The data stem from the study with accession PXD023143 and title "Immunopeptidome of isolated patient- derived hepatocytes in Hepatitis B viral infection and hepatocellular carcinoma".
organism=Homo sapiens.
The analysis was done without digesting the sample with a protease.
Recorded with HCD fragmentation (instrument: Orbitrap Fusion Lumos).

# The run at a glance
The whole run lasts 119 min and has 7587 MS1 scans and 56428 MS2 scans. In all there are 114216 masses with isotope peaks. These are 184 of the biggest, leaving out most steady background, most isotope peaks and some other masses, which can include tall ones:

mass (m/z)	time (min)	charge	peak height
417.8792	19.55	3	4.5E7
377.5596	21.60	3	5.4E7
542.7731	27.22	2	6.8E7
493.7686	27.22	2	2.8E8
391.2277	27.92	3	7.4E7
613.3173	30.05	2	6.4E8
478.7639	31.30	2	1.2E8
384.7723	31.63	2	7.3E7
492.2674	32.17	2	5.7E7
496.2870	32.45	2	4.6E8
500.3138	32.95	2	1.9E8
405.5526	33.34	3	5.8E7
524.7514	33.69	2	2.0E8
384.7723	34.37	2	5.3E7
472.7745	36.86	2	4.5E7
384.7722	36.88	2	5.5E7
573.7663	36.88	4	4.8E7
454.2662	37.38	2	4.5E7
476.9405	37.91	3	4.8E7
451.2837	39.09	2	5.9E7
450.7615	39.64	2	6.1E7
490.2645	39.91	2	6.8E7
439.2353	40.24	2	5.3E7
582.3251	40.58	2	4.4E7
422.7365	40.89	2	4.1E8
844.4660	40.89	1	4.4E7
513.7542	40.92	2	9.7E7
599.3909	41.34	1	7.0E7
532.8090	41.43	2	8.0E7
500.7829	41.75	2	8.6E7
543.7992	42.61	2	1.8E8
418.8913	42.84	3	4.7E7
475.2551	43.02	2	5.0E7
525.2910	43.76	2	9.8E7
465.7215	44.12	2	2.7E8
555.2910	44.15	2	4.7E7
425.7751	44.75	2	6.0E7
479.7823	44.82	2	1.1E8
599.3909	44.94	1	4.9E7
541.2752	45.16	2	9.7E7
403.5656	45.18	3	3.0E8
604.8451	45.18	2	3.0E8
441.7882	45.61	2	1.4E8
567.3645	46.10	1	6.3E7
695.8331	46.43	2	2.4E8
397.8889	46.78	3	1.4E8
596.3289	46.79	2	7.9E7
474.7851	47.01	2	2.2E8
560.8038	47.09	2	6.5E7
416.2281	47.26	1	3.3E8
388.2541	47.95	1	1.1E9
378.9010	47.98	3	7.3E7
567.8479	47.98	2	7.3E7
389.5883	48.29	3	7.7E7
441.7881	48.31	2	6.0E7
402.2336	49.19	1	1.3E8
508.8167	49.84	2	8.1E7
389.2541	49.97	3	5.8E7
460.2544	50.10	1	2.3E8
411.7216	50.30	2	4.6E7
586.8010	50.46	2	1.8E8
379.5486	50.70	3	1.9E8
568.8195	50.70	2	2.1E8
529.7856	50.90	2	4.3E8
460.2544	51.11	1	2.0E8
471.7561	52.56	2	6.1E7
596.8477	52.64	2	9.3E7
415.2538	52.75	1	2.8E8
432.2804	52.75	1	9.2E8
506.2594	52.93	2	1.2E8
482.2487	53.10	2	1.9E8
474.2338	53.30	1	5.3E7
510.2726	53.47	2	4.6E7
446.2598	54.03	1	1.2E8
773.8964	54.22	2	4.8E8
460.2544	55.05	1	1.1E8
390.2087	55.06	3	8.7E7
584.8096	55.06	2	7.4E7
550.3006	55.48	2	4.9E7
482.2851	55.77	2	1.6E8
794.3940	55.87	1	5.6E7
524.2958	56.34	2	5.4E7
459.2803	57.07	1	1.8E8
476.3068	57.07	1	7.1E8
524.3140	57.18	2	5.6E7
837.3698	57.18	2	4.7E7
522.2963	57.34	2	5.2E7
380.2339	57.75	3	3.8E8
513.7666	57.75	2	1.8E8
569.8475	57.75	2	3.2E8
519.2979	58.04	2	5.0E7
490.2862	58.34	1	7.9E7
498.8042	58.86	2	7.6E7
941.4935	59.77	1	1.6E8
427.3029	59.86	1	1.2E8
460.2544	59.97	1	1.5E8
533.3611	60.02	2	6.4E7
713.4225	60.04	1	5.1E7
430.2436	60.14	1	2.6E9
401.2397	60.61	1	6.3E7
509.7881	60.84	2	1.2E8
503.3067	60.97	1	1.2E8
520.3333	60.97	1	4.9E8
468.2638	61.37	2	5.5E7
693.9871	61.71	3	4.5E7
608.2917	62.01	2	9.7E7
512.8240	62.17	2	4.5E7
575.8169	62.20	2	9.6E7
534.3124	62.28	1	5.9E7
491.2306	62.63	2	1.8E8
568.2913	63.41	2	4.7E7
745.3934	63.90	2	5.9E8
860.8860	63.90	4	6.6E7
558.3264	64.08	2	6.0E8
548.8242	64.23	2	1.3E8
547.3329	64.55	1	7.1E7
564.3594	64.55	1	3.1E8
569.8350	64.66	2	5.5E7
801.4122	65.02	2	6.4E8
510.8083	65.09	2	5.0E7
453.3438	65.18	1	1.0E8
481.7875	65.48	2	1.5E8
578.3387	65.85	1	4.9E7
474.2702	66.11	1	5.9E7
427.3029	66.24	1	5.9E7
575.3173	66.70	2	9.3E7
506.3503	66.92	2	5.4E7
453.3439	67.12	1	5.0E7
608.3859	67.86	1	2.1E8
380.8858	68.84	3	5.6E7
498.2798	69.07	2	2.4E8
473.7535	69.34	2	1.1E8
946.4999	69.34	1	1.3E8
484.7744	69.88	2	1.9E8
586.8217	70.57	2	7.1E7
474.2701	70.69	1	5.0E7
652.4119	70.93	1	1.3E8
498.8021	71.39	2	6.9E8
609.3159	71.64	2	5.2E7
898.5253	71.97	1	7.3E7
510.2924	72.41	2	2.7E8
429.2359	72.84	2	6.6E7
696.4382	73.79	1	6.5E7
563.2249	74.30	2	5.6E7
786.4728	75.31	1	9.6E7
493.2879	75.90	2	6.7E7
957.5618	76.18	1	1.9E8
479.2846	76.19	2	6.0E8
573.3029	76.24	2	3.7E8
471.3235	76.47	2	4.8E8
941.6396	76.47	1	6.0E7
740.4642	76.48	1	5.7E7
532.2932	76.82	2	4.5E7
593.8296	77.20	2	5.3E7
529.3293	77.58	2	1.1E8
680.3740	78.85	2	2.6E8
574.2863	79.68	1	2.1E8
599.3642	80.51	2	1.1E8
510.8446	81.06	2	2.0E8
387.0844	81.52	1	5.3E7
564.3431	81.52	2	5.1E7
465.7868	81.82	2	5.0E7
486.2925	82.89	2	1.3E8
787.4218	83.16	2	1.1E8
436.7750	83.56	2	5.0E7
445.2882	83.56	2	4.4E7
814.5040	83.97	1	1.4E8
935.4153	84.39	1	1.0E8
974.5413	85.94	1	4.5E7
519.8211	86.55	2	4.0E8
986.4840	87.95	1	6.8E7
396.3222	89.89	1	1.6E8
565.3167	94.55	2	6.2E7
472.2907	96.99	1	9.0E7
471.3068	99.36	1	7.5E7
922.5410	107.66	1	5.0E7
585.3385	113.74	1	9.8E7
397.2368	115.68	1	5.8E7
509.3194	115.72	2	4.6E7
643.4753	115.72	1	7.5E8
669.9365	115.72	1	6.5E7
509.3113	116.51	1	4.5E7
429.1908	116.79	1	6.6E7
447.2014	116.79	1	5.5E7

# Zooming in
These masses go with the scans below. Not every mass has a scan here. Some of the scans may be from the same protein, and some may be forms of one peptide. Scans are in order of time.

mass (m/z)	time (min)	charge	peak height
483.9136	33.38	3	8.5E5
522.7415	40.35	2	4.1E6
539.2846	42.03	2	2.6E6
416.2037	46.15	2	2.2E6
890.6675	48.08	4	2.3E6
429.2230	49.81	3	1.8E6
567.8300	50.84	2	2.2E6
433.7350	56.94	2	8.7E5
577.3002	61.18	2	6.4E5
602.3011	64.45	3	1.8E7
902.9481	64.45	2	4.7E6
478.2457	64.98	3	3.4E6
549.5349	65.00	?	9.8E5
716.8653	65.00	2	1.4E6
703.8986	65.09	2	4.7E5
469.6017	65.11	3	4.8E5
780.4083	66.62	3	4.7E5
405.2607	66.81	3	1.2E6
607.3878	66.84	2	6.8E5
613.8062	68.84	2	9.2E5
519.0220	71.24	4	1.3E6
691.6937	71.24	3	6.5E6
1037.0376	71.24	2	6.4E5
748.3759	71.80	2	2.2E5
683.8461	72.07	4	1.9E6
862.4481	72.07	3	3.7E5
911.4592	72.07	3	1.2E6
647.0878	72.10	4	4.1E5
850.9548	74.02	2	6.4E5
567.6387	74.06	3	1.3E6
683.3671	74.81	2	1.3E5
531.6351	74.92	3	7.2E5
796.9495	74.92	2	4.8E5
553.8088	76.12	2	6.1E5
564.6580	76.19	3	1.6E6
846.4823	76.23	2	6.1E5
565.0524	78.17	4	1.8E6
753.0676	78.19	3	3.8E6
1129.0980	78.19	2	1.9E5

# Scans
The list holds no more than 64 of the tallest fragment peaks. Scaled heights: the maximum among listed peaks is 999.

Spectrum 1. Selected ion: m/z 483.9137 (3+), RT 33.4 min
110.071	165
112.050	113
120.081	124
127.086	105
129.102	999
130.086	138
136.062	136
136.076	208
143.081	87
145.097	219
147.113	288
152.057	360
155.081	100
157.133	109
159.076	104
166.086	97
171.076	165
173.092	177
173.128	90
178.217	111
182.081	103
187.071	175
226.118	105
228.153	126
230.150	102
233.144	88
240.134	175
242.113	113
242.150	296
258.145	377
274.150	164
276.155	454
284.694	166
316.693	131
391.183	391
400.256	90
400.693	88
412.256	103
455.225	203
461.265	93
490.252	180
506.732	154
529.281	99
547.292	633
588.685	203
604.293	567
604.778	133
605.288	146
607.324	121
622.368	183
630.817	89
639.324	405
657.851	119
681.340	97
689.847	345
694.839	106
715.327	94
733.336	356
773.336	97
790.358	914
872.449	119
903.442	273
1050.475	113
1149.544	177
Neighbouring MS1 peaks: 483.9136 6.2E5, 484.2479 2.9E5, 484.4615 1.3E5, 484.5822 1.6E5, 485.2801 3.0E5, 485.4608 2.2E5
Assignments: y1-H2O (129.102); y1-NH3 (130.086); a2 (145.097); y1 (147.113); b2-H2O (155.081); int GE-CO (159.076); b2 (173.092); int GE (187.071); int TK (230.150); y2-H2O (258.145); b5 2+ (274.150); y2 (276.155); y3 (391.183); b4 (400.256); y4 (490.252); b5-H2O (529.281); b5 (547.292); y5 (604.293); y11-CH4SO 2+ (607.324); y11-NH3 2+ (630.817); y11 2+ (639.324); y12-CH4SO 2+ (657.851); y12-NH3 2+ (681.340); y12 2+ (689.847); y6-H2O (715.327); y6 (733.336); y7-NH3 (773.336); y7 (790.358); y8 (903.442); y9 (1050.475); y10 (1149.544)
Call: ATKVM[Oxidation]IGENVDEK
Estimated probability: 0.99

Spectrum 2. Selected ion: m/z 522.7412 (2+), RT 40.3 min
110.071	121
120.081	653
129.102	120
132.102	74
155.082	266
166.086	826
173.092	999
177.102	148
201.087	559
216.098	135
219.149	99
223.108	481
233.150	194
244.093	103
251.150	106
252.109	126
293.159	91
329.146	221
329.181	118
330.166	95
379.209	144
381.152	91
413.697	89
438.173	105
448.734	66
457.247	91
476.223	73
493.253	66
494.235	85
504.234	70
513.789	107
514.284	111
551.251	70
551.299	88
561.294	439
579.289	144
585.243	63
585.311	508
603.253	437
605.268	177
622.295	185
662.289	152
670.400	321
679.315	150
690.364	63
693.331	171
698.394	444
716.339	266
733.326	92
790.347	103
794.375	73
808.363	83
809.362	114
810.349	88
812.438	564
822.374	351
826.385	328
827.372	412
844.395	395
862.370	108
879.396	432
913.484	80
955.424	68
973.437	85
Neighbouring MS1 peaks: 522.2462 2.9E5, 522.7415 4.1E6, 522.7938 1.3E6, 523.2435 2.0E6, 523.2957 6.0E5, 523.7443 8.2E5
Assignments: imm H (110.071); imm F (120.081); y1 (166.086); a2 (173.092); b2 (201.087); int NE-CO (216.098); y2 (223.108); int NE (244.093); int LH (251.150); int HN (252.109); b3 (329.146); int QLH (379.209); int HNE (381.152); y7-H2O 2+ (413.697); int HNEG (438.173); int QLHN (493.253); int LHNE (494.235); b5 (579.289); y5-H2O (585.243); y5 (603.253); b6 (693.331); y6 (716.339); a7 (794.375); b7 (822.374); y7-H2O (826.385); y7-NH3 (827.372); y7 (844.395); b8-NH3 (862.370); b8 (879.396); y8-H2O (955.424); y8 (973.437)
Call: AEQLHNEGF
Estimated probability: 0.99

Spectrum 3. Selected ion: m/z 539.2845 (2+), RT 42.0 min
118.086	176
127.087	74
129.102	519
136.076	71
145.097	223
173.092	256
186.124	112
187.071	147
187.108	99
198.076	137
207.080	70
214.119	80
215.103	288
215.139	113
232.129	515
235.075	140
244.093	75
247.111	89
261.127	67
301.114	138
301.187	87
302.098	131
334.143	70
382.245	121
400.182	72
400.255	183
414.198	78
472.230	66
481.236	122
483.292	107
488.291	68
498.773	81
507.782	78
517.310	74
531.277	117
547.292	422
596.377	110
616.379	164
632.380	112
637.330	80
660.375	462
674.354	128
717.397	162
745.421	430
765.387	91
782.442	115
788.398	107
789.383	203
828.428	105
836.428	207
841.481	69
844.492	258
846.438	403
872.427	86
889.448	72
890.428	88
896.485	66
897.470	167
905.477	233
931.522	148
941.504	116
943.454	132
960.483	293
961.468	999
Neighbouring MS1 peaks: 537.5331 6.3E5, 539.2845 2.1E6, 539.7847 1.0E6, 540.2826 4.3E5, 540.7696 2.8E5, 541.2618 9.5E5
Against scan 1, the neutral mass is about 372.16 Da lighter. Shared peaks include that scan's b2, b4 and b5. Moved by the same mass: that scan's y4 to 118.086 (y1 here), y5 to 232.129 (y2 here), y8 to 531.277 (y5 here).
Assignments: y1 (118.086); a2 (145.097); b2 (173.092); y2-H2O (214.119); y2-NH3 (215.103); y2 (232.129); int GEN (301.114); b3 (301.187); b4-H2O (382.245); y4-H2O (400.182); b4 (400.255); int IGEN (414.198); b9-NH3 2+ (472.230); b5-CH4SO (483.292); int KVM[Oxidation]I (488.291); y5 (531.277); b5 (547.292); b6-CH4SO (596.377); a6 (632.380); b6 (660.375); b7 (717.397); b8-CH4SO (782.442); b8-H2O (828.428); y8-CH4SO (841.481); b8 (846.438); b9-CH4SO (896.485); y8 (905.477); b9-NH3 (943.454); b9 (960.483)
Call: ATKVM[Oxidation]IGENV
Estimated probability: 0.99

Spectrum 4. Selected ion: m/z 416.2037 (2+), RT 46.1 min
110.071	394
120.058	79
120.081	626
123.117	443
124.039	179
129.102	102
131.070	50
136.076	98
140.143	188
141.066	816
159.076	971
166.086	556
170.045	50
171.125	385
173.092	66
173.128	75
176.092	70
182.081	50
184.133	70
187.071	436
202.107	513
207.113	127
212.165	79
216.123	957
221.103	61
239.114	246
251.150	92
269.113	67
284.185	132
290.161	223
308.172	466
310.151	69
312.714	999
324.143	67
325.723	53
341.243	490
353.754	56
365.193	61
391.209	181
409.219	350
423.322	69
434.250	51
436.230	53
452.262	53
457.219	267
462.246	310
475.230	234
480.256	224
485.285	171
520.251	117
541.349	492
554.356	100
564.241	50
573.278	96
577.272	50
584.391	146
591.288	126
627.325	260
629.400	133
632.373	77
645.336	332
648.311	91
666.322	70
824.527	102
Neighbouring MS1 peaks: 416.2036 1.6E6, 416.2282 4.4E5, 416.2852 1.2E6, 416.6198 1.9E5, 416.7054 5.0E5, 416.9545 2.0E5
Assignments: imm H (110.071); imm F (120.081); a2 (159.076); y1 (166.086); b2 (187.071); int GIH (308.172); int HTA (310.151); int GIHT (409.219); y4-H2O (457.219); y4 (475.230); b6-H2O (577.272); y6-H2O (627.325); y6 (645.336); b7-H2O (648.311); b7 (666.322)
Call: GEGIHTAF
Estimated probability: 0.90

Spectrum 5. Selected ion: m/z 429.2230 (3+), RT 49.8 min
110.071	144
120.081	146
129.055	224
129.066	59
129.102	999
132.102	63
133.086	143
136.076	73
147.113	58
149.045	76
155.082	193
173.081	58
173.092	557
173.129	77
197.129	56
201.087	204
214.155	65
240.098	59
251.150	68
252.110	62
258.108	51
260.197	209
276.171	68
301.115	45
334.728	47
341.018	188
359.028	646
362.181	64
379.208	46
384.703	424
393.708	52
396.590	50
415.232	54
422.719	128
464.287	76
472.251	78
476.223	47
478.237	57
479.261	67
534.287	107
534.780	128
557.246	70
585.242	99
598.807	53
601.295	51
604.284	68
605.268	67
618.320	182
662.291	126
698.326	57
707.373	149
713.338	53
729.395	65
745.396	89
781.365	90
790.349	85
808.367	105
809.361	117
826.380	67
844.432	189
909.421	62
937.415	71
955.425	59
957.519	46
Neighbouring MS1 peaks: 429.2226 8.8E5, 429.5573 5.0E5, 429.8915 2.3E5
Against scan 2, the neutral mass is about 241.18 Da heavier. The peaks in common include that scan's b2. Shifted by that mass: scan 2's y2 to 464.287 (y4 here), y5 to 844.432 (y7 here), y6 to 957.519 (y8 here).
Assignments: imm H (110.071); imm F (120.081); y1 (132.102); a2 (173.092); b2 (201.087); y2 (260.197); int NEG (301.115); int QLH (379.208); y7 2+ (422.719); y4 (464.287); y8 2+ (479.261); y9-H2O 2+ (534.287); y9-NH3 2+ (534.780); y10-H2O 2+ (598.807); y6 (707.373); y7 (844.432); y8 (957.519)
Call: AEQLHNEGFKL
Estimated probability: 0.99

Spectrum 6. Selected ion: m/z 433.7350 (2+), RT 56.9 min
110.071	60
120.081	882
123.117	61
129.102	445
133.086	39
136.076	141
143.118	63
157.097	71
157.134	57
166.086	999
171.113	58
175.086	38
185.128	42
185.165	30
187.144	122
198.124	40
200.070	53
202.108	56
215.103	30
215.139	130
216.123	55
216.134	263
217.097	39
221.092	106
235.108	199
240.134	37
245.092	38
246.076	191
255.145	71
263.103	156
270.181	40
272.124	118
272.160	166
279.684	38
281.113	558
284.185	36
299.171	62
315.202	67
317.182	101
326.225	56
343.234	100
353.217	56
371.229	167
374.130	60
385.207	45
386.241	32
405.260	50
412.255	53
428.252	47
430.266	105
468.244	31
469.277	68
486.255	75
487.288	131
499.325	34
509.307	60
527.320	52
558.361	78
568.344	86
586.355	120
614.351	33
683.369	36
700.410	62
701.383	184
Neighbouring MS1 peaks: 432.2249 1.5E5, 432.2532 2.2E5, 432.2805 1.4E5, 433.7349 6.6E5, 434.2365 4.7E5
Assignments: imm F (120.081); int GV-CO (129.102); int LG-CO (143.118); int GV (157.097); y1 (166.086); int LG (171.113); int TL-CO (187.144); b2-H2O (198.124); int VD (215.103); int TL (215.139); b2 (216.134); y2-H2O (263.103); int LGV (270.181); int GVD (272.124); int TLG (272.160); y2 (281.113); b3-H2O (299.171); b3 (317.182); int KTL (343.234); int TLGV (371.229); int LGVD (385.207); b4-H2O (412.255); b4 (430.266); b5-H2O (469.277); b5 (487.288); a6 (558.361); b6-H2O (568.344); b6 (586.355); b7-H2O (683.369); b7 (701.383)
Call: SKTLGVDF
Estimated probability: 0.95

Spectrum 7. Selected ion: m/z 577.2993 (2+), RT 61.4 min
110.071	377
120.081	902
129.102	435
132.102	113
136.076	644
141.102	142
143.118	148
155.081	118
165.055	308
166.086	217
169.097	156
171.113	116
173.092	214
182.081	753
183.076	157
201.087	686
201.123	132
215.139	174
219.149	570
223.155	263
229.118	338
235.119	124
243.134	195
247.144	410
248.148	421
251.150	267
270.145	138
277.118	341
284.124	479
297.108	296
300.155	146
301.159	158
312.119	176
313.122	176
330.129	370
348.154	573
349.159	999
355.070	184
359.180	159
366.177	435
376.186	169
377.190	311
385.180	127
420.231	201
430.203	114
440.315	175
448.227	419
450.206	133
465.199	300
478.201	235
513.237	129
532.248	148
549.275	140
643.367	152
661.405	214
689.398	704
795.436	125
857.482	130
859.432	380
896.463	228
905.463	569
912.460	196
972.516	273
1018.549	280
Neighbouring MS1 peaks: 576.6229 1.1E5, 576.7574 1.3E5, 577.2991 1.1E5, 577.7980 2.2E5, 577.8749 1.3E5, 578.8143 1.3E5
Assignments: imm H (110.071); imm Y (136.076); y1 (182.081); a2 (201.123); b2 (229.118); int PAD (284.124); y2 (297.108); b3 (366.177); y4 (465.199); a6 (661.405); b6 (689.398); b8 (857.482); b9 (972.516)
Call: LDHPIIPADY
Estimated probability: 0.99

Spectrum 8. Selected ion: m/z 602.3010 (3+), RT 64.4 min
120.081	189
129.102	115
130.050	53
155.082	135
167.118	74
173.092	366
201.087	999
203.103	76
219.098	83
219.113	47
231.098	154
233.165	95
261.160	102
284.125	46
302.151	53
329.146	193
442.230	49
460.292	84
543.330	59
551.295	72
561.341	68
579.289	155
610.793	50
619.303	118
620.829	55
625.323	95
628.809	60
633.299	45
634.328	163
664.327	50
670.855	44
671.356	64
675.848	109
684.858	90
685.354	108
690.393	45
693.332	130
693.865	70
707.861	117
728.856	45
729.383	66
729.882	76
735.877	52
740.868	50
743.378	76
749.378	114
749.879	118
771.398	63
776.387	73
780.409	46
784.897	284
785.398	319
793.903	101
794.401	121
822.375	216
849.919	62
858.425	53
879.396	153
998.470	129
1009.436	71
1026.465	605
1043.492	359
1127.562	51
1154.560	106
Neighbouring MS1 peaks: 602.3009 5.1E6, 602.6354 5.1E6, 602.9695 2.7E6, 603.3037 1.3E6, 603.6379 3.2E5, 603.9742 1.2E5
Relative to scan 2, the neutral mass is about 760.41 Da heavier. Shared peaks include that scan's b2, b3, b5, b6, b7 and b8.
Assignments: imm F (120.081); a2 (173.092); b2 (201.087); int TE-CO (203.103); y2 (219.098); int FA (219.113); int TE (231.098); int LF-CO (233.165); int LF (261.160); b3 (329.146); b4 (442.230); int KLFA (460.292); a5 (551.295); b5 (579.289); b11-H2O 2+ (625.323); b11 2+ (634.328); b6 (693.332); b12 2+ (707.861); b13 2+ (743.378); b14-H2O 2+ (784.897); b14-H2O 2+ isotope (785.398); b14 2+ (793.903); y14-NH3 2+ (794.401); b7 (822.375); b15-NH3 2+ (849.919); b15 2+ (858.425); b8 (879.396); a9 (998.470); b9-NH3 (1009.436); b9 (1026.465); b10 (1154.560)
Call: AEQLHNEGFKLFATEA
Estimated probability: 0.99

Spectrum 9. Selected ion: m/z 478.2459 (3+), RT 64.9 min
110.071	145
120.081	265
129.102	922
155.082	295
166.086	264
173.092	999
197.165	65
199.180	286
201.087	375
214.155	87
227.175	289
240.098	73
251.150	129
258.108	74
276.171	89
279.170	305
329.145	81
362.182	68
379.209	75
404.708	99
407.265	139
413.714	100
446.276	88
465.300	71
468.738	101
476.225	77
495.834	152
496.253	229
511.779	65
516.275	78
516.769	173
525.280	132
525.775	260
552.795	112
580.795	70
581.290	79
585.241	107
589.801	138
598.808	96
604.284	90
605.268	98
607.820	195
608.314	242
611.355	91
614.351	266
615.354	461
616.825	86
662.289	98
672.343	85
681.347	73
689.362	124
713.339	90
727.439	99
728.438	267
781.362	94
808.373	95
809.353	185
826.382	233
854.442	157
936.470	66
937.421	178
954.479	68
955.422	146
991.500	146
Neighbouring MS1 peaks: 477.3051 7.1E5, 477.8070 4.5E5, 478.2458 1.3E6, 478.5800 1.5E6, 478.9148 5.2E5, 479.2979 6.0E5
Relative to scan 5, the neutral mass is about 147.07 Da heavier. Shared peaks include that scan's b2. Moved by the same mass: scan 5's y1 to 279.170 (y2 here), y2 to 407.265 (y3 here), y4 to 611.355 (y5 here), y6 to 854.442 (y7 here), y7 to 991.500 (y8 here).
Assignments: imm H (110.071); imm F (120.081); y1 (166.086); a2 (173.092); b2 (201.087); y2 (279.170); b3 (329.145); int QLH (379.209); y3 (407.265); int GFKL (446.276); y8 2+ (496.253); y9 2+ (552.795); y10-H2O 2+ (607.820); y10-NH3 2+ (608.314); y5 (611.355); y10 2+ (616.825); y11-H2O 2+ (672.343); y11 2+ (681.347); y7 (854.442); y8 (991.500)
Call: AEQLHNEGFKLF
Estimated probability: 0.99

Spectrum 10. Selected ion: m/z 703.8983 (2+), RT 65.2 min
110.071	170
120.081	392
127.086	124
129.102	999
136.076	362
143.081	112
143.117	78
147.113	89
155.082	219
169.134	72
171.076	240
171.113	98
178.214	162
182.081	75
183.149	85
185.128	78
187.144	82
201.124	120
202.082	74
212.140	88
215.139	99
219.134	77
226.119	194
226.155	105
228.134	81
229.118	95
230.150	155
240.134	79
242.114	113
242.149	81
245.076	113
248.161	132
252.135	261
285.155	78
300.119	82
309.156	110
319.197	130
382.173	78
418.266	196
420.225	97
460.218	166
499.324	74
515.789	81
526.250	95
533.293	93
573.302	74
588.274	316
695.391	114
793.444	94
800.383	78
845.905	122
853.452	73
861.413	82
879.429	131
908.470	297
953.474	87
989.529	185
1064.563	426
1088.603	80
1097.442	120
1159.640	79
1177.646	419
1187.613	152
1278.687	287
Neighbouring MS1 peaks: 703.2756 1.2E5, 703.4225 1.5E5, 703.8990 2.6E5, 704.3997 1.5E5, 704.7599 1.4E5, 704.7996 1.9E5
Assignments: imm F (120.081); y1-H2O (129.102); y1 (147.113); b2-H2O (212.140); b2 (230.150); y2 (248.161); y3 (319.197); y4 (418.266); b5 (499.324); y5 (533.293); precursor-NH3 2+ (695.391); y7 (793.444); y8 (908.470); b9 (989.529); y10 (1064.563); b10 (1088.603); b11 (1159.640); y11 (1177.646); y12 (1278.687)
Call: KTLGVDFIDVATK
Estimated probability: 0.99

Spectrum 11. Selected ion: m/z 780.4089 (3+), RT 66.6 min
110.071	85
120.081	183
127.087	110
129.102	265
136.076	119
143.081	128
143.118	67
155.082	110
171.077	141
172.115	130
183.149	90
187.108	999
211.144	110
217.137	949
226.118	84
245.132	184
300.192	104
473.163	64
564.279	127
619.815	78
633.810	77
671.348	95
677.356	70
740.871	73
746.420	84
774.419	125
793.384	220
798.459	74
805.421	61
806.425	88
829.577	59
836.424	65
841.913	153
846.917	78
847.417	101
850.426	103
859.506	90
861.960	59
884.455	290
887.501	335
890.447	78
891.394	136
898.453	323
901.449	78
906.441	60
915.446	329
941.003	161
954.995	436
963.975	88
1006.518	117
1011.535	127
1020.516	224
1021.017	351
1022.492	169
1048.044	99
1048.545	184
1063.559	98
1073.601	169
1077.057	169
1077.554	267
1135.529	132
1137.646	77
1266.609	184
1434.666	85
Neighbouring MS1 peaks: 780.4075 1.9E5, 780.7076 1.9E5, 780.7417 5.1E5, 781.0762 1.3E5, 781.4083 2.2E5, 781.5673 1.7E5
Assignments: imm H (110.071); int LP-CO (183.149); y2 (187.108); int LP (211.144); a2 (217.137); b2 (245.132); y3 (300.192); int PTLDH (564.279); b11 2+ (633.810); b15 2+ (846.917); b15 2+ isotope (847.417); b16-H2O 2+ (906.441); b16 2+ (915.446); b17 2+ (963.975); b18 2+ (1020.516); b18 2+ isotope (1021.017); y19 2+ (1048.044); y19 2+ isotope (1048.545); y10 (1073.601); b19 2+ (1077.057); b19 2+ isotope (1077.554); b10-H2O (1135.529); b11 (1266.609)
Call: MIGENVDEKHLPTLDHPIIPA
Estimated probability: 0.90

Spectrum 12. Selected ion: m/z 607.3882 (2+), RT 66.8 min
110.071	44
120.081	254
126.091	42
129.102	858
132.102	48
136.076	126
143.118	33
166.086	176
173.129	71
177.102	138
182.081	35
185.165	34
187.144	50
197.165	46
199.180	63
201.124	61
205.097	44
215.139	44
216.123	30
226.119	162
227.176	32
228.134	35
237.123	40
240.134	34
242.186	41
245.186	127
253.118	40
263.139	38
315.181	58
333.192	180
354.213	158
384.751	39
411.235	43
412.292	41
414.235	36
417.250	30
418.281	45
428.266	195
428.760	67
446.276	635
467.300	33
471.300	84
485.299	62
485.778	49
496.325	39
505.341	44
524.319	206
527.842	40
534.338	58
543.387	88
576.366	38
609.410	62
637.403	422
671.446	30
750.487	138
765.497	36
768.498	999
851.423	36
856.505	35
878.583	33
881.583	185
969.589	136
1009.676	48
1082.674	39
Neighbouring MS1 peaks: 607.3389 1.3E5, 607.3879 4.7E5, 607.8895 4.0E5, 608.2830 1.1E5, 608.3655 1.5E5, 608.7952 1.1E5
Assignments: imm F (120.081); y1 (132.102); a2 (177.102); b2 (205.097); int PQ (226.119); y2-H2O (227.176); int KI (242.186); y2 (245.186); b3-H2O (315.181); b3 (333.192); int PQK (354.213); y7 2+ (384.751); int PQKG (411.235); int KGIL (412.292); a4 (418.281); b4-H2O (428.266); b8 2+ (428.760); b4 (446.276); int KIPQ (467.300); b9 2+ (485.299); y9 2+ (505.341); int PQKGI (524.319); y5 (543.387); int PQKGIL (637.403); y6 (671.446); y7 (768.498); b8 (856.505); y8 (881.583); b9 (969.589); y9 (1009.676); b10 (1082.674)
Call: GFKIPQKGILI
Estimated probability: 0.99

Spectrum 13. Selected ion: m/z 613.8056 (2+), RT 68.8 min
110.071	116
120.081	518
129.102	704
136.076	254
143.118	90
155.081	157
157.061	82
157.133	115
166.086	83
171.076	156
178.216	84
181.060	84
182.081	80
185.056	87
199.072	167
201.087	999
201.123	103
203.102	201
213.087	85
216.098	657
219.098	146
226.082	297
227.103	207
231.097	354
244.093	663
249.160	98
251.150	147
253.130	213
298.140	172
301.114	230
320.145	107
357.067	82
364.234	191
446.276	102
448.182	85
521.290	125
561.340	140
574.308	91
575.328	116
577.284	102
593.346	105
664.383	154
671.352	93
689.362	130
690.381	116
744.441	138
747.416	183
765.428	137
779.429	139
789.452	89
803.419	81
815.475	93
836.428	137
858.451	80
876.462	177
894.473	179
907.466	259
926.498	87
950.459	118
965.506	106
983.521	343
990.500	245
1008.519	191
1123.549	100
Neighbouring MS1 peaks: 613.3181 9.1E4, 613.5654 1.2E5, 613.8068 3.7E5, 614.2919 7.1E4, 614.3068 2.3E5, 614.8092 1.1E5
Against scan 8, this peptide measures about 578.28 Da lighter. Shared peaks include scan 8's y2. Shifted by that mass: scan 8's b7 to 244.093 (b2 here), b8 to 301.114 (b3 here), b9 to 448.182 (b4 here).
Assignments: imm F (120.081); y2-H2O (201.087); int TE-CO (203.102); int TE-H2O (213.087); a2 (216.098); y2 (219.098); b2-H2O (226.082); int TE (231.097); b2 (244.093); b3 (301.114); y3 (320.145); int GFKL (446.276); b4 (448.182); b6-H2O (671.352); b6 (689.362); y7 (779.429); b7 (836.428); b8 (907.466); y8 (926.498); y9-H2O (965.506); y9 (983.521); b9-H2O (990.500); b9 (1008.519)
Call: NEGFKLFATEA
Estimated probability: 0.99

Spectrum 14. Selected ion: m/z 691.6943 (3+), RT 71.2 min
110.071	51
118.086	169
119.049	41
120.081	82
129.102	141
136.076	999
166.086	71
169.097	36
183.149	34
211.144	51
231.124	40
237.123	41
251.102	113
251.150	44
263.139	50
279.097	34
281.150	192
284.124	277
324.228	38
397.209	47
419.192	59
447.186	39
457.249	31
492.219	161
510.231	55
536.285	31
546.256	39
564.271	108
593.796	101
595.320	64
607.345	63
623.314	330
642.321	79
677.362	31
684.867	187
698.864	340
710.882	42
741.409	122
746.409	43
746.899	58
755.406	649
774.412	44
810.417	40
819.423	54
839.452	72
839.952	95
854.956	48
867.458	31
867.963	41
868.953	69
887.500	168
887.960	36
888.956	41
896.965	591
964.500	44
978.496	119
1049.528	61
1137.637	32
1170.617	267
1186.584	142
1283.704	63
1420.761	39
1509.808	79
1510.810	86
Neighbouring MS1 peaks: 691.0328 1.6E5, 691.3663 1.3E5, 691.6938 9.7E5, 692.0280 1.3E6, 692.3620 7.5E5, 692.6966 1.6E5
Assignments: imm H (110.071); y1 (118.086); imm Y (136.076); int PA (169.097); int LP-CO (183.149); int LP (211.144); int DY-CO (251.102); int HL (251.150); y2-H2O (263.139); int DY (279.097); y2 (281.150); int PAD (284.124); int PII (324.228); int IPAD (397.209); int PADY (447.186); b4-H2O (492.219); b4 (510.231); y5-H2O (546.256); y5 (564.271); b10 2+ (593.796); a5 (595.320); int PIIPAD (607.345); b5 (623.314); b11 2+ (642.321); b12 2+ (698.864); b13-H2O 2+ (746.409); b13-NH3 2+ (746.899); b13 2+ (755.406); b15 2+ (839.452); b15 2+ isotope (839.952); b16-H2O 2+ (887.960); b16 2+ (896.965); b17 2+ (978.496); b9 (1049.528); b10 (1186.584); b13 (1509.808); b13 isotope (1510.810)
Call: DEKHLPTLDHPIIPADYV
Estimated probability: 0.99

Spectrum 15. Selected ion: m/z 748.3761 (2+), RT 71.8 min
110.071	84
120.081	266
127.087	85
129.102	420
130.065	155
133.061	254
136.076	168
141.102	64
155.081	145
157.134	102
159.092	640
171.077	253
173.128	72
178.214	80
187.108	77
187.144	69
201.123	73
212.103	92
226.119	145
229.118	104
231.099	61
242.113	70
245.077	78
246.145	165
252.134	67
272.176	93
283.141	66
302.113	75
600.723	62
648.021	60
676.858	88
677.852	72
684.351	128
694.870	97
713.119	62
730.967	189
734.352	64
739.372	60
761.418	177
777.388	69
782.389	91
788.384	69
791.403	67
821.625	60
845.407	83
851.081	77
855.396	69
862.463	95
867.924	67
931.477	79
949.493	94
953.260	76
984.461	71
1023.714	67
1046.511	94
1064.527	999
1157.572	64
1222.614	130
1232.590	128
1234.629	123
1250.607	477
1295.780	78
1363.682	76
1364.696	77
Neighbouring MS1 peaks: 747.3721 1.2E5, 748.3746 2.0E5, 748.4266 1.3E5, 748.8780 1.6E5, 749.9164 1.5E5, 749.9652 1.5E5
Assignments: imm F (120.081); y1 (133.061); imm W (159.092); y2-NH3 (229.118); int TE (231.099); y2 (246.145); int DW (302.113); precursor-H2O 2+ (739.372); b7 (761.418); b8 (862.463); b9-H2O (931.477); b9 (949.493); b10-H2O (1046.511); b10 (1064.527); a11 (1222.614); b11-H2O (1232.590); b11 (1250.607); b12 (1363.682); b12 isotope (1364.696)
Call: KLFATEATSDWLN
Estimated probability: 0.99

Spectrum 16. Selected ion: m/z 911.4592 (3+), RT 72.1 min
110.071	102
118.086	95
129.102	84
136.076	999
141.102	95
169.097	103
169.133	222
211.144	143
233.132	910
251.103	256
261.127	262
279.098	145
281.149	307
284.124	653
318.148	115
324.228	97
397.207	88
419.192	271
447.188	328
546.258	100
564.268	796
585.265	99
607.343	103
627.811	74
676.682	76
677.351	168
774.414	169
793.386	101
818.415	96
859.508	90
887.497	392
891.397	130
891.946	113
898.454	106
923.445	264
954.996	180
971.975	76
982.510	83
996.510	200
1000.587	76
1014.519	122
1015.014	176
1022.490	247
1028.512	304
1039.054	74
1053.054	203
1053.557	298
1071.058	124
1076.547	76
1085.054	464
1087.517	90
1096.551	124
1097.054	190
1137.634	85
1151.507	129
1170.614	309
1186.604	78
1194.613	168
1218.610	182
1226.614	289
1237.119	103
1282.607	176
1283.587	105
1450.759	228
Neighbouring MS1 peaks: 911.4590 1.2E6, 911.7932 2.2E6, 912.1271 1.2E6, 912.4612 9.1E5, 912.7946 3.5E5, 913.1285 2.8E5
Against scan 14, the neutral mass is about 659.29 Da heavier. The peaks in common include scan 14's y1, y2 and y5. Moved by the same mass, divided by the ion's charge: scan 14's b5 to 1282.607 (b11 here), b10 2+ to 923.445 (b16 2+ here), b11 2+ to 971.975 (b17 2+ here), b12 2+ to 1028.512 (b18 2+ here), b13 2+ to 1085.054 (b19 2+ here).
Assignments: imm H (110.071); y1 (118.086); imm Y (136.076); int PA-CO (141.102); int PA (169.097); int LP (211.144); a2 (233.132); int DY-CO (251.103); b2 (261.127); int DY (279.098); y2 (281.149); int PAD (284.124); b3 (318.148); int PII (324.228); int IPAD (397.207); b4 (447.188); y5-H2O (546.258); y5 (564.268); b10 2+ (585.265); int PIIPAD (607.343); y6 (677.351); b16 2+ (923.445); b17 2+ (971.975); b18 2+ (1028.512); b19-NH3 2+ (1076.547); b19 2+ (1085.054); b10-H2O (1151.507); b11-CH4SO (1218.610); b22 2+ (1226.614); b11 (1282.607); y13 (1450.759)
Call: M[Oxidation]IGENVDEKHLPTLDHPIIPADYV
Estimated probability: 0.90

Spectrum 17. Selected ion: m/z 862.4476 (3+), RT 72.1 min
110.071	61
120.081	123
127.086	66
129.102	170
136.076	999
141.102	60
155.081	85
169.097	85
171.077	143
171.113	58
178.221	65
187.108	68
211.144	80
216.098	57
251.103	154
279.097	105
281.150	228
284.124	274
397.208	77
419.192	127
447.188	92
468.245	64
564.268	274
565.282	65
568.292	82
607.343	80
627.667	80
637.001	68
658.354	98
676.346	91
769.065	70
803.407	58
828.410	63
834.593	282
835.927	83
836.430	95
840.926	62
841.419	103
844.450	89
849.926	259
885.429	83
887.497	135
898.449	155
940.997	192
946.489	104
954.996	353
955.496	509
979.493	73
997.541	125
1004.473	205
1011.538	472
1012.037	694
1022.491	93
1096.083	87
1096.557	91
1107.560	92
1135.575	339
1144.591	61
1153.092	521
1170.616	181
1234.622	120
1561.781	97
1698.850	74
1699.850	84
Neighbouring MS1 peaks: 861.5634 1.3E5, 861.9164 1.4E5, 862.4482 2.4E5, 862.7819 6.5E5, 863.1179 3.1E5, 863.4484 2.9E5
Compared with scan 14, this peptide measures about 512.26 Da heavier. The peaks in common include that scan's y2 and y5. Moved by the same mass, divided by the ion's charge: scan 14's b4 to 1022.491 (b9 here), b5 to 1135.575 (b10 here), b9 to 1561.781 (b14 here), b10 to 1698.850 (b15 here), b10 2+ to 849.926 (b15 2+ here).
Assignments: imm H (110.071); imm Y (136.076); int PA-CO (141.102); int PA (169.097); b2 (171.113); int LP (211.144); int DY-CO (251.103); int DY (279.097); y2 (281.150); int PAD (284.124); int IPAD (397.208); int PADY (447.188); y5 (564.268); b10 2+ (568.292); int PIIPAD (607.343); b15-H2O 2+ (840.926); b15-NH3 2+ (841.419); b15 2+ (849.926); b8 (885.429); y8 (887.497); b16 2+ (898.449); b17-NH3 2+ (946.489); b17 2+ (954.996); b17 2+ isotope (955.496); b9-H2O (1004.473); b18 2+ (1011.538); b18 2+ isotope (1012.037); b9 (1022.491); b10 (1135.575); b21-NH3 2+ (1144.591); b21 2+ (1153.092); b22 2+ (1234.622); b14 (1561.781); b15 (1698.850); b15 isotope (1699.850)
Call: IGENVDEKHLPTLDHPIIPADYV
Estimated probability: 0.99

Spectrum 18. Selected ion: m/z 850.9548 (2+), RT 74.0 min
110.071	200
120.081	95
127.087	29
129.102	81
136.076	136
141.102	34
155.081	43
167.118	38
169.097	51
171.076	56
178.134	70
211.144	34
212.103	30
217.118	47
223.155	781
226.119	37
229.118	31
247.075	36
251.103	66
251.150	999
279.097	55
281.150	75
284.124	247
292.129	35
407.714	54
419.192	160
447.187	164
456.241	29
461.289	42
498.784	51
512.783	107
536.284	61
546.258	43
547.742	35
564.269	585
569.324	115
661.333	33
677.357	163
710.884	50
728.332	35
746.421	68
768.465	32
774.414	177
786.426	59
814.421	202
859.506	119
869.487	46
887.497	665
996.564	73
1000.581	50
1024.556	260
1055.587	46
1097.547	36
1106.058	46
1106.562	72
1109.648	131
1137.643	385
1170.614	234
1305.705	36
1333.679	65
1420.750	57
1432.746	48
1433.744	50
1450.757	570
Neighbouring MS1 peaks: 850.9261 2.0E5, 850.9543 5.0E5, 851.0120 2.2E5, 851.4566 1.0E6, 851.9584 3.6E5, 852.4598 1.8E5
Against scan 14, the neutral mass is about 372.17 Da lighter. Shared peaks include that scan's y2 and y5. Shifted by that mass, divided by the ion's charge: scan 14's b5 to 251.150 (b2 here), b9 to 677.357 (b6 here), b10 to 814.421 (b7 here), b10 2+ to 407.714 (b7 2+ here), b11 2+ to 456.241 (b8 2+ here).
Assignments: imm H (110.071); imm Y (136.076); int PA-CO (141.102); int PA (169.097); int LP (211.144); a2 (223.155); int LD (229.118); int DY-CO (251.103); b2 (251.150); int DY (279.097); y2 (281.150); int PAD (284.124); b7 2+ (407.714); int PADY (447.187); b8 2+ (456.241); int HPII (461.289); b9 2+ (512.783); y5-H2O (546.258); y5 (564.269); b10 2+ (569.324); int PTLDHP (661.333); b6 (677.357); b13 2+ (710.884); a7 (786.426); b7 (814.421); a9 (996.564); b9 (1024.556); a10 (1109.648); b10 (1137.643); b13 (1420.750); y13-H2O (1432.746); y13-H2O isotope (1433.744); y13 (1450.757)
Call: HLPTLDHPIIPADYV
Estimated probability: 0.99

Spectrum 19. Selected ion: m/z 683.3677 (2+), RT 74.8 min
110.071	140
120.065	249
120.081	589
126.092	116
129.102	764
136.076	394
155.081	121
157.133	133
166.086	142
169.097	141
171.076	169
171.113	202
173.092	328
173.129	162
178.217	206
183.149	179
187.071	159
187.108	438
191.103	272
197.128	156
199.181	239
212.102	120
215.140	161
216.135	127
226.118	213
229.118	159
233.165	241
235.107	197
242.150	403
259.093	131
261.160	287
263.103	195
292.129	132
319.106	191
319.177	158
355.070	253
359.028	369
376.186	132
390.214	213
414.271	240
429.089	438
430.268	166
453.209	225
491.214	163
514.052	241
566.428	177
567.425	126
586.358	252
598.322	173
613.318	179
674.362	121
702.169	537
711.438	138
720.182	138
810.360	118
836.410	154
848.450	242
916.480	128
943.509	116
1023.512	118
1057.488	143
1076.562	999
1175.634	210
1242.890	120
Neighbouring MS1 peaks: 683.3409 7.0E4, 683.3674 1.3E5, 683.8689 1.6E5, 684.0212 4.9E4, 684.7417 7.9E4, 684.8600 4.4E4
Compared with scan 6, the neutral mass is about 499.27 Da heavier. Recurring here: that scan's b2, b4 and b6.
Assignments: y1 (120.065); imm F (120.081); y2-H2O (173.092); y2 (191.103); b2 (216.135); int DFI (376.186); b4 (430.268); int DFID (491.214); b6 (586.358); precursor-H2O 2+ (674.362); b8 (848.450); b10 (1076.562); b11 (1175.634)
Call: SKTLGVDFIDVAT
Estimated probability: 0.99

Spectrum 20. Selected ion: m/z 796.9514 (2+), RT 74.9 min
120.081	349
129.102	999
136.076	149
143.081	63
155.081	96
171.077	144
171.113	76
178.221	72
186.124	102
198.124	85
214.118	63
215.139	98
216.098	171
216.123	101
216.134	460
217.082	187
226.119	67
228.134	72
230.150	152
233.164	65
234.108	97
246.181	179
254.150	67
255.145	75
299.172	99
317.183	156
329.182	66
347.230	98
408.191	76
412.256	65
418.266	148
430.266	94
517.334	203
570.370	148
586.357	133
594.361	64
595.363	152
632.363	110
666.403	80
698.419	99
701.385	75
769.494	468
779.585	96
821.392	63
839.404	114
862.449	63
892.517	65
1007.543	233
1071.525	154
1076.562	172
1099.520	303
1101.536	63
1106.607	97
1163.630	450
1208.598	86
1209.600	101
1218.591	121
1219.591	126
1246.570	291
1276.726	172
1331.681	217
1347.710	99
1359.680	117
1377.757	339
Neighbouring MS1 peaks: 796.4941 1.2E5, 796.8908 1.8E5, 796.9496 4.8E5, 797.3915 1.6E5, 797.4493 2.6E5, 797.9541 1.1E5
Against scan 19, the neutral mass is about 227.17 Da heavier. Recurring here: scan 19's b2, b4, b6 and b10. Moved by the same mass: that scan's y1 to 347.230 (y3 here), y2 to 418.266 (y4 here).
Assignments: imm F (120.081); b2-H2O (198.124); b2 (216.134); y2 (246.181); b3-H2O (299.172); b3 (317.183); y3 (347.230); b4-H2O (412.256); y4 (418.266); b4 (430.266); y5 (517.334); b6 (586.357); y6 (632.363); b7 (701.385); y8 (892.517); y9 (1007.543); b10 (1076.562); y10 (1106.607); y11 (1163.630); y12 (1276.726); b13 (1347.710); y13 (1377.757)
Call: SKTLGVDFIDVATKV
Estimated probability: 0.99

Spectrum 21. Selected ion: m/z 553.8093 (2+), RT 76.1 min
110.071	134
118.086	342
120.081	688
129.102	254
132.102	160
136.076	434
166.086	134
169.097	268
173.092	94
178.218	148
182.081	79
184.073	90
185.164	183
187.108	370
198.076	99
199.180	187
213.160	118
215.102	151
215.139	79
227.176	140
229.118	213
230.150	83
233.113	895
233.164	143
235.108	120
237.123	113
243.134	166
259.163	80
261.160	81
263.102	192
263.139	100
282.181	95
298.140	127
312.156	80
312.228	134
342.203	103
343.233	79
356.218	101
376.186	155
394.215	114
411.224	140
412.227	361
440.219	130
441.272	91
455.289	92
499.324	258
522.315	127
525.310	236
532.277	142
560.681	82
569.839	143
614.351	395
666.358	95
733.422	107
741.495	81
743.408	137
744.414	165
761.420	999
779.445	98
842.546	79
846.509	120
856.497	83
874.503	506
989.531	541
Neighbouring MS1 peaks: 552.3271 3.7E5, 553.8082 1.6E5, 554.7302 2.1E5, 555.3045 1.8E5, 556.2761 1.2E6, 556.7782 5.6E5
Against scan 10, this peptide measures about 300.18 Da lighter. The peaks in common include that scan's b2, b5 and b9. Moved by the same mass: scan 10's y4 to 118.086 (y1 here), y5 to 233.113 (y2 here).
Assignments: y1 (118.086); imm F (120.081); y2-H2O (215.102); int TL (215.139); int ID (229.118); b2 (230.150); y2 (233.113); int FI-CO (233.164); int DF-CO (235.108); int FI (261.160); int DF (263.102); b3 (343.233); int DFI (376.186); b5 (499.324); b6 (614.351); a7 (733.422); b7-H2O (743.408); b7 (761.420); a8 (846.509); b8-H2O (856.497); b8 (874.503); b9 (989.531)
Call: KTLGVDFIDV
Estimated probability: 0.99

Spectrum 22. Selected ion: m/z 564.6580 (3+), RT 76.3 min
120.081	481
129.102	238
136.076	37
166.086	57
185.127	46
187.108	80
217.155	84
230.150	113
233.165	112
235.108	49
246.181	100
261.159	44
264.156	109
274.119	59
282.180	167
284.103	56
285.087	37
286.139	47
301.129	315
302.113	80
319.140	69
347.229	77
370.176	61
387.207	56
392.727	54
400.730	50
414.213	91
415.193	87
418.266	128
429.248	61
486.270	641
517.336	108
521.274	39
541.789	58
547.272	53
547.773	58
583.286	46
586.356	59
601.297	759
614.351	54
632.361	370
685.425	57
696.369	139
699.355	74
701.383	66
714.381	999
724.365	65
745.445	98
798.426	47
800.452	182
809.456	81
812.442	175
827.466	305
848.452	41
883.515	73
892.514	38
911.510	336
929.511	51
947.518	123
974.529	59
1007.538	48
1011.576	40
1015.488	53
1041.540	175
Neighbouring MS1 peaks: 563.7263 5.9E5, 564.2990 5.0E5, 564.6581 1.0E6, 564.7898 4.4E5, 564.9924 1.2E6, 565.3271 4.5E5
Against scan 20, this peptide measures about 99.06 Da heavier. The peaks in common include scan 20's y2, y3, y4, y5, y6, y8 and y9. Moved by the same mass: scan 20's b6 to 685.425 (b7 here), b7 to 800.452 (b8 here).
Assignments: imm F (120.081); b2 (187.108); y2 (246.181); int DVA (286.139); y3 (347.229); b8 2+ (400.730); y4 (418.266); y5 (517.336); b6 (586.356); y6-H2O (614.351); y6 (632.361); b7 (685.425); y7 (745.445); b8 (800.452); y8 (892.514); b9-H2O (929.511); b9 (947.518); y9 (1007.538)
Call: VSKTLGVDFIDVATKV
Estimated probability: 0.99

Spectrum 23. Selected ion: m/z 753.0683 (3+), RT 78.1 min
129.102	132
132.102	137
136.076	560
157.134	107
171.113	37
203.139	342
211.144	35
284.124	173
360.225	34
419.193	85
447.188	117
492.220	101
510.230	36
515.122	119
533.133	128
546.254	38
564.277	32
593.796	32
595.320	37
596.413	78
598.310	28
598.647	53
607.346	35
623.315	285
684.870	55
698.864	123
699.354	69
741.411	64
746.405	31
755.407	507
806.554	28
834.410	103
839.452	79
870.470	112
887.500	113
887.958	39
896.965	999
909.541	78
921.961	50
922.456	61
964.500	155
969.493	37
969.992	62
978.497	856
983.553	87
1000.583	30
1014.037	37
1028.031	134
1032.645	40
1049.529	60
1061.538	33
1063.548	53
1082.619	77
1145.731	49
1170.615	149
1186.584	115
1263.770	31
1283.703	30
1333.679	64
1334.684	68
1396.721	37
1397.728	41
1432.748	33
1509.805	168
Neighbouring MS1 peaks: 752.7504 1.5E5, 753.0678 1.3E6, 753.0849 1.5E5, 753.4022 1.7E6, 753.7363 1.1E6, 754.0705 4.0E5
Compared with scan 14, this peptide measures about 184.12 Da heavier. The peaks in common include that scan's b10, b10 2+, b12 2+, b13, b13 2+, b15 2+, b16 2+ and b17 2+.
Assignments: y1 (132.102); imm Y (136.076); int VA (171.113); y2 (203.139); int LP (211.144); int PAD (284.124); int PADY (447.188); b4-H2O (492.220); b4 (510.230); int PADYV (546.254); int PTLDH (564.277); b10 2+ (593.796); a5 (595.320); int PIIPAD (607.346); b5 (623.315); b12 2+ (698.864); b13-H2O 2+ (746.405); b13 2+ (755.407); b15 2+ (839.452); b16-H2O 2+ (887.958); b16 2+ (896.965); b17-H2O 2+ (969.493); b17-NH3 2+ (969.992); b17 2+ (978.497); b18 2+ (1028.031); b9 (1049.529); b19 2+ (1063.548); b10 (1186.584); b12 (1396.721); b12 isotope (1397.728); b13 (1509.805)
Call: DEKHLPTLDHPIIPADYVAI
Estimated probability: 0.99

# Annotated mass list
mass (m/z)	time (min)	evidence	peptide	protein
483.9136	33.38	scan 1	ATKVM[Oxidation]IGENVDEK	CPS1
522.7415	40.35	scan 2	AEQLHNEGF	CPS1
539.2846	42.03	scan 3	ATKVM[Oxidation]IGENV	CPS1
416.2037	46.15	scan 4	GEGIHTAF	CPS1
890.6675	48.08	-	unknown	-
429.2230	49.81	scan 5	AEQLHNEGFKL	CPS1
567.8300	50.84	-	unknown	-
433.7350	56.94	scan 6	SKTLGVDF	CPS1
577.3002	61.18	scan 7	LDHPIIPADY	CPS1
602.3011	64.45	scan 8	AEQLHNEGFKLFATEA	CPS1
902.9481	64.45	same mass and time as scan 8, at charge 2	AEQLHNEGFKLFATEA	CPS1
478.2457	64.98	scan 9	AEQLHNEGFKLF	CPS1
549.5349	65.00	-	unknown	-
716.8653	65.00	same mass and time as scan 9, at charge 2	AEQLHNEGFKLF	CPS1
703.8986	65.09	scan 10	KTLGVDFIDVATK	CPS1
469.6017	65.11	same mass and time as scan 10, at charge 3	KTLGVDFIDVATK	CPS1
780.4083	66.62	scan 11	MIGENVDEKHLPTLDHPIIPA	CPS1
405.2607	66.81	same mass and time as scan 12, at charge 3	GFKIPQKGILI	CPS1
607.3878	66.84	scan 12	GFKIPQKGILI	CPS1
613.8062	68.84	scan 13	NEGFKLFATEA	CPS1
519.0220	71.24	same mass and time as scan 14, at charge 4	DEKHLPTLDHPIIPADYV	CPS1
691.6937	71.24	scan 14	DEKHLPTLDHPIIPADYV	CPS1
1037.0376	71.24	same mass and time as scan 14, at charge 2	DEKHLPTLDHPIIPADYV	CPS1
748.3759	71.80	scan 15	KLFATEATSDWLN	CPS1
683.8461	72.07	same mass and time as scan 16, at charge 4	M[Oxidation]IGENVDEKHLPTLDHPIIPADYV	CPS1
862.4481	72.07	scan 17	IGENVDEKHLPTLDHPIIPADYV	CPS1
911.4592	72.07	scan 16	M[Oxidation]IGENVDEKHLPTLDHPIIPADYV	CPS1
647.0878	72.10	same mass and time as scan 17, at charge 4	IGENVDEKHLPTLDHPIIPADYV	CPS1
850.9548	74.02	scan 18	HLPTLDHPIIPADYV	CPS1
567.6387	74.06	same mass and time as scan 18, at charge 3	HLPTLDHPIIPADYV	CPS1
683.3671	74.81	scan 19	SKTLGVDFIDVAT	CPS1
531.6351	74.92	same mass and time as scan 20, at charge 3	SKTLGVDFIDVATKV	CPS1
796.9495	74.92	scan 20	SKTLGVDFIDVATKV	CPS1
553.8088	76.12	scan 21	KTLGVDFIDV	CPS1
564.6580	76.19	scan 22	VSKTLGVDFIDVATKV	CPS1
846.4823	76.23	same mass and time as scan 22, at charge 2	VSKTLGVDFIDVATKV	CPS1
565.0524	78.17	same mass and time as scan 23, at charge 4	DEKHLPTLDHPIIPADYVAI	CPS1
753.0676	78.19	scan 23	DEKHLPTLDHPIIPADYVAI	CPS1
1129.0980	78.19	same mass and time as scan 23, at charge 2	DEKHLPTLDHPIIPADYVAI	CPS1

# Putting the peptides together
- Scans 1, 2, 3, 4, 5, 6, 7, 8, 9, 10, 11, 12, 13, 14, 15, 16, 17, 18, 19, 20, 21, 22 and 23: 23 peptides of Carbamoyl-phosphate synthase [ammonia], mitochondrial (CPS1, P31327). These scans cover residues 1267-1308, 1339-1346, 1354-1364 and 1378-1399 of its 1500 residues.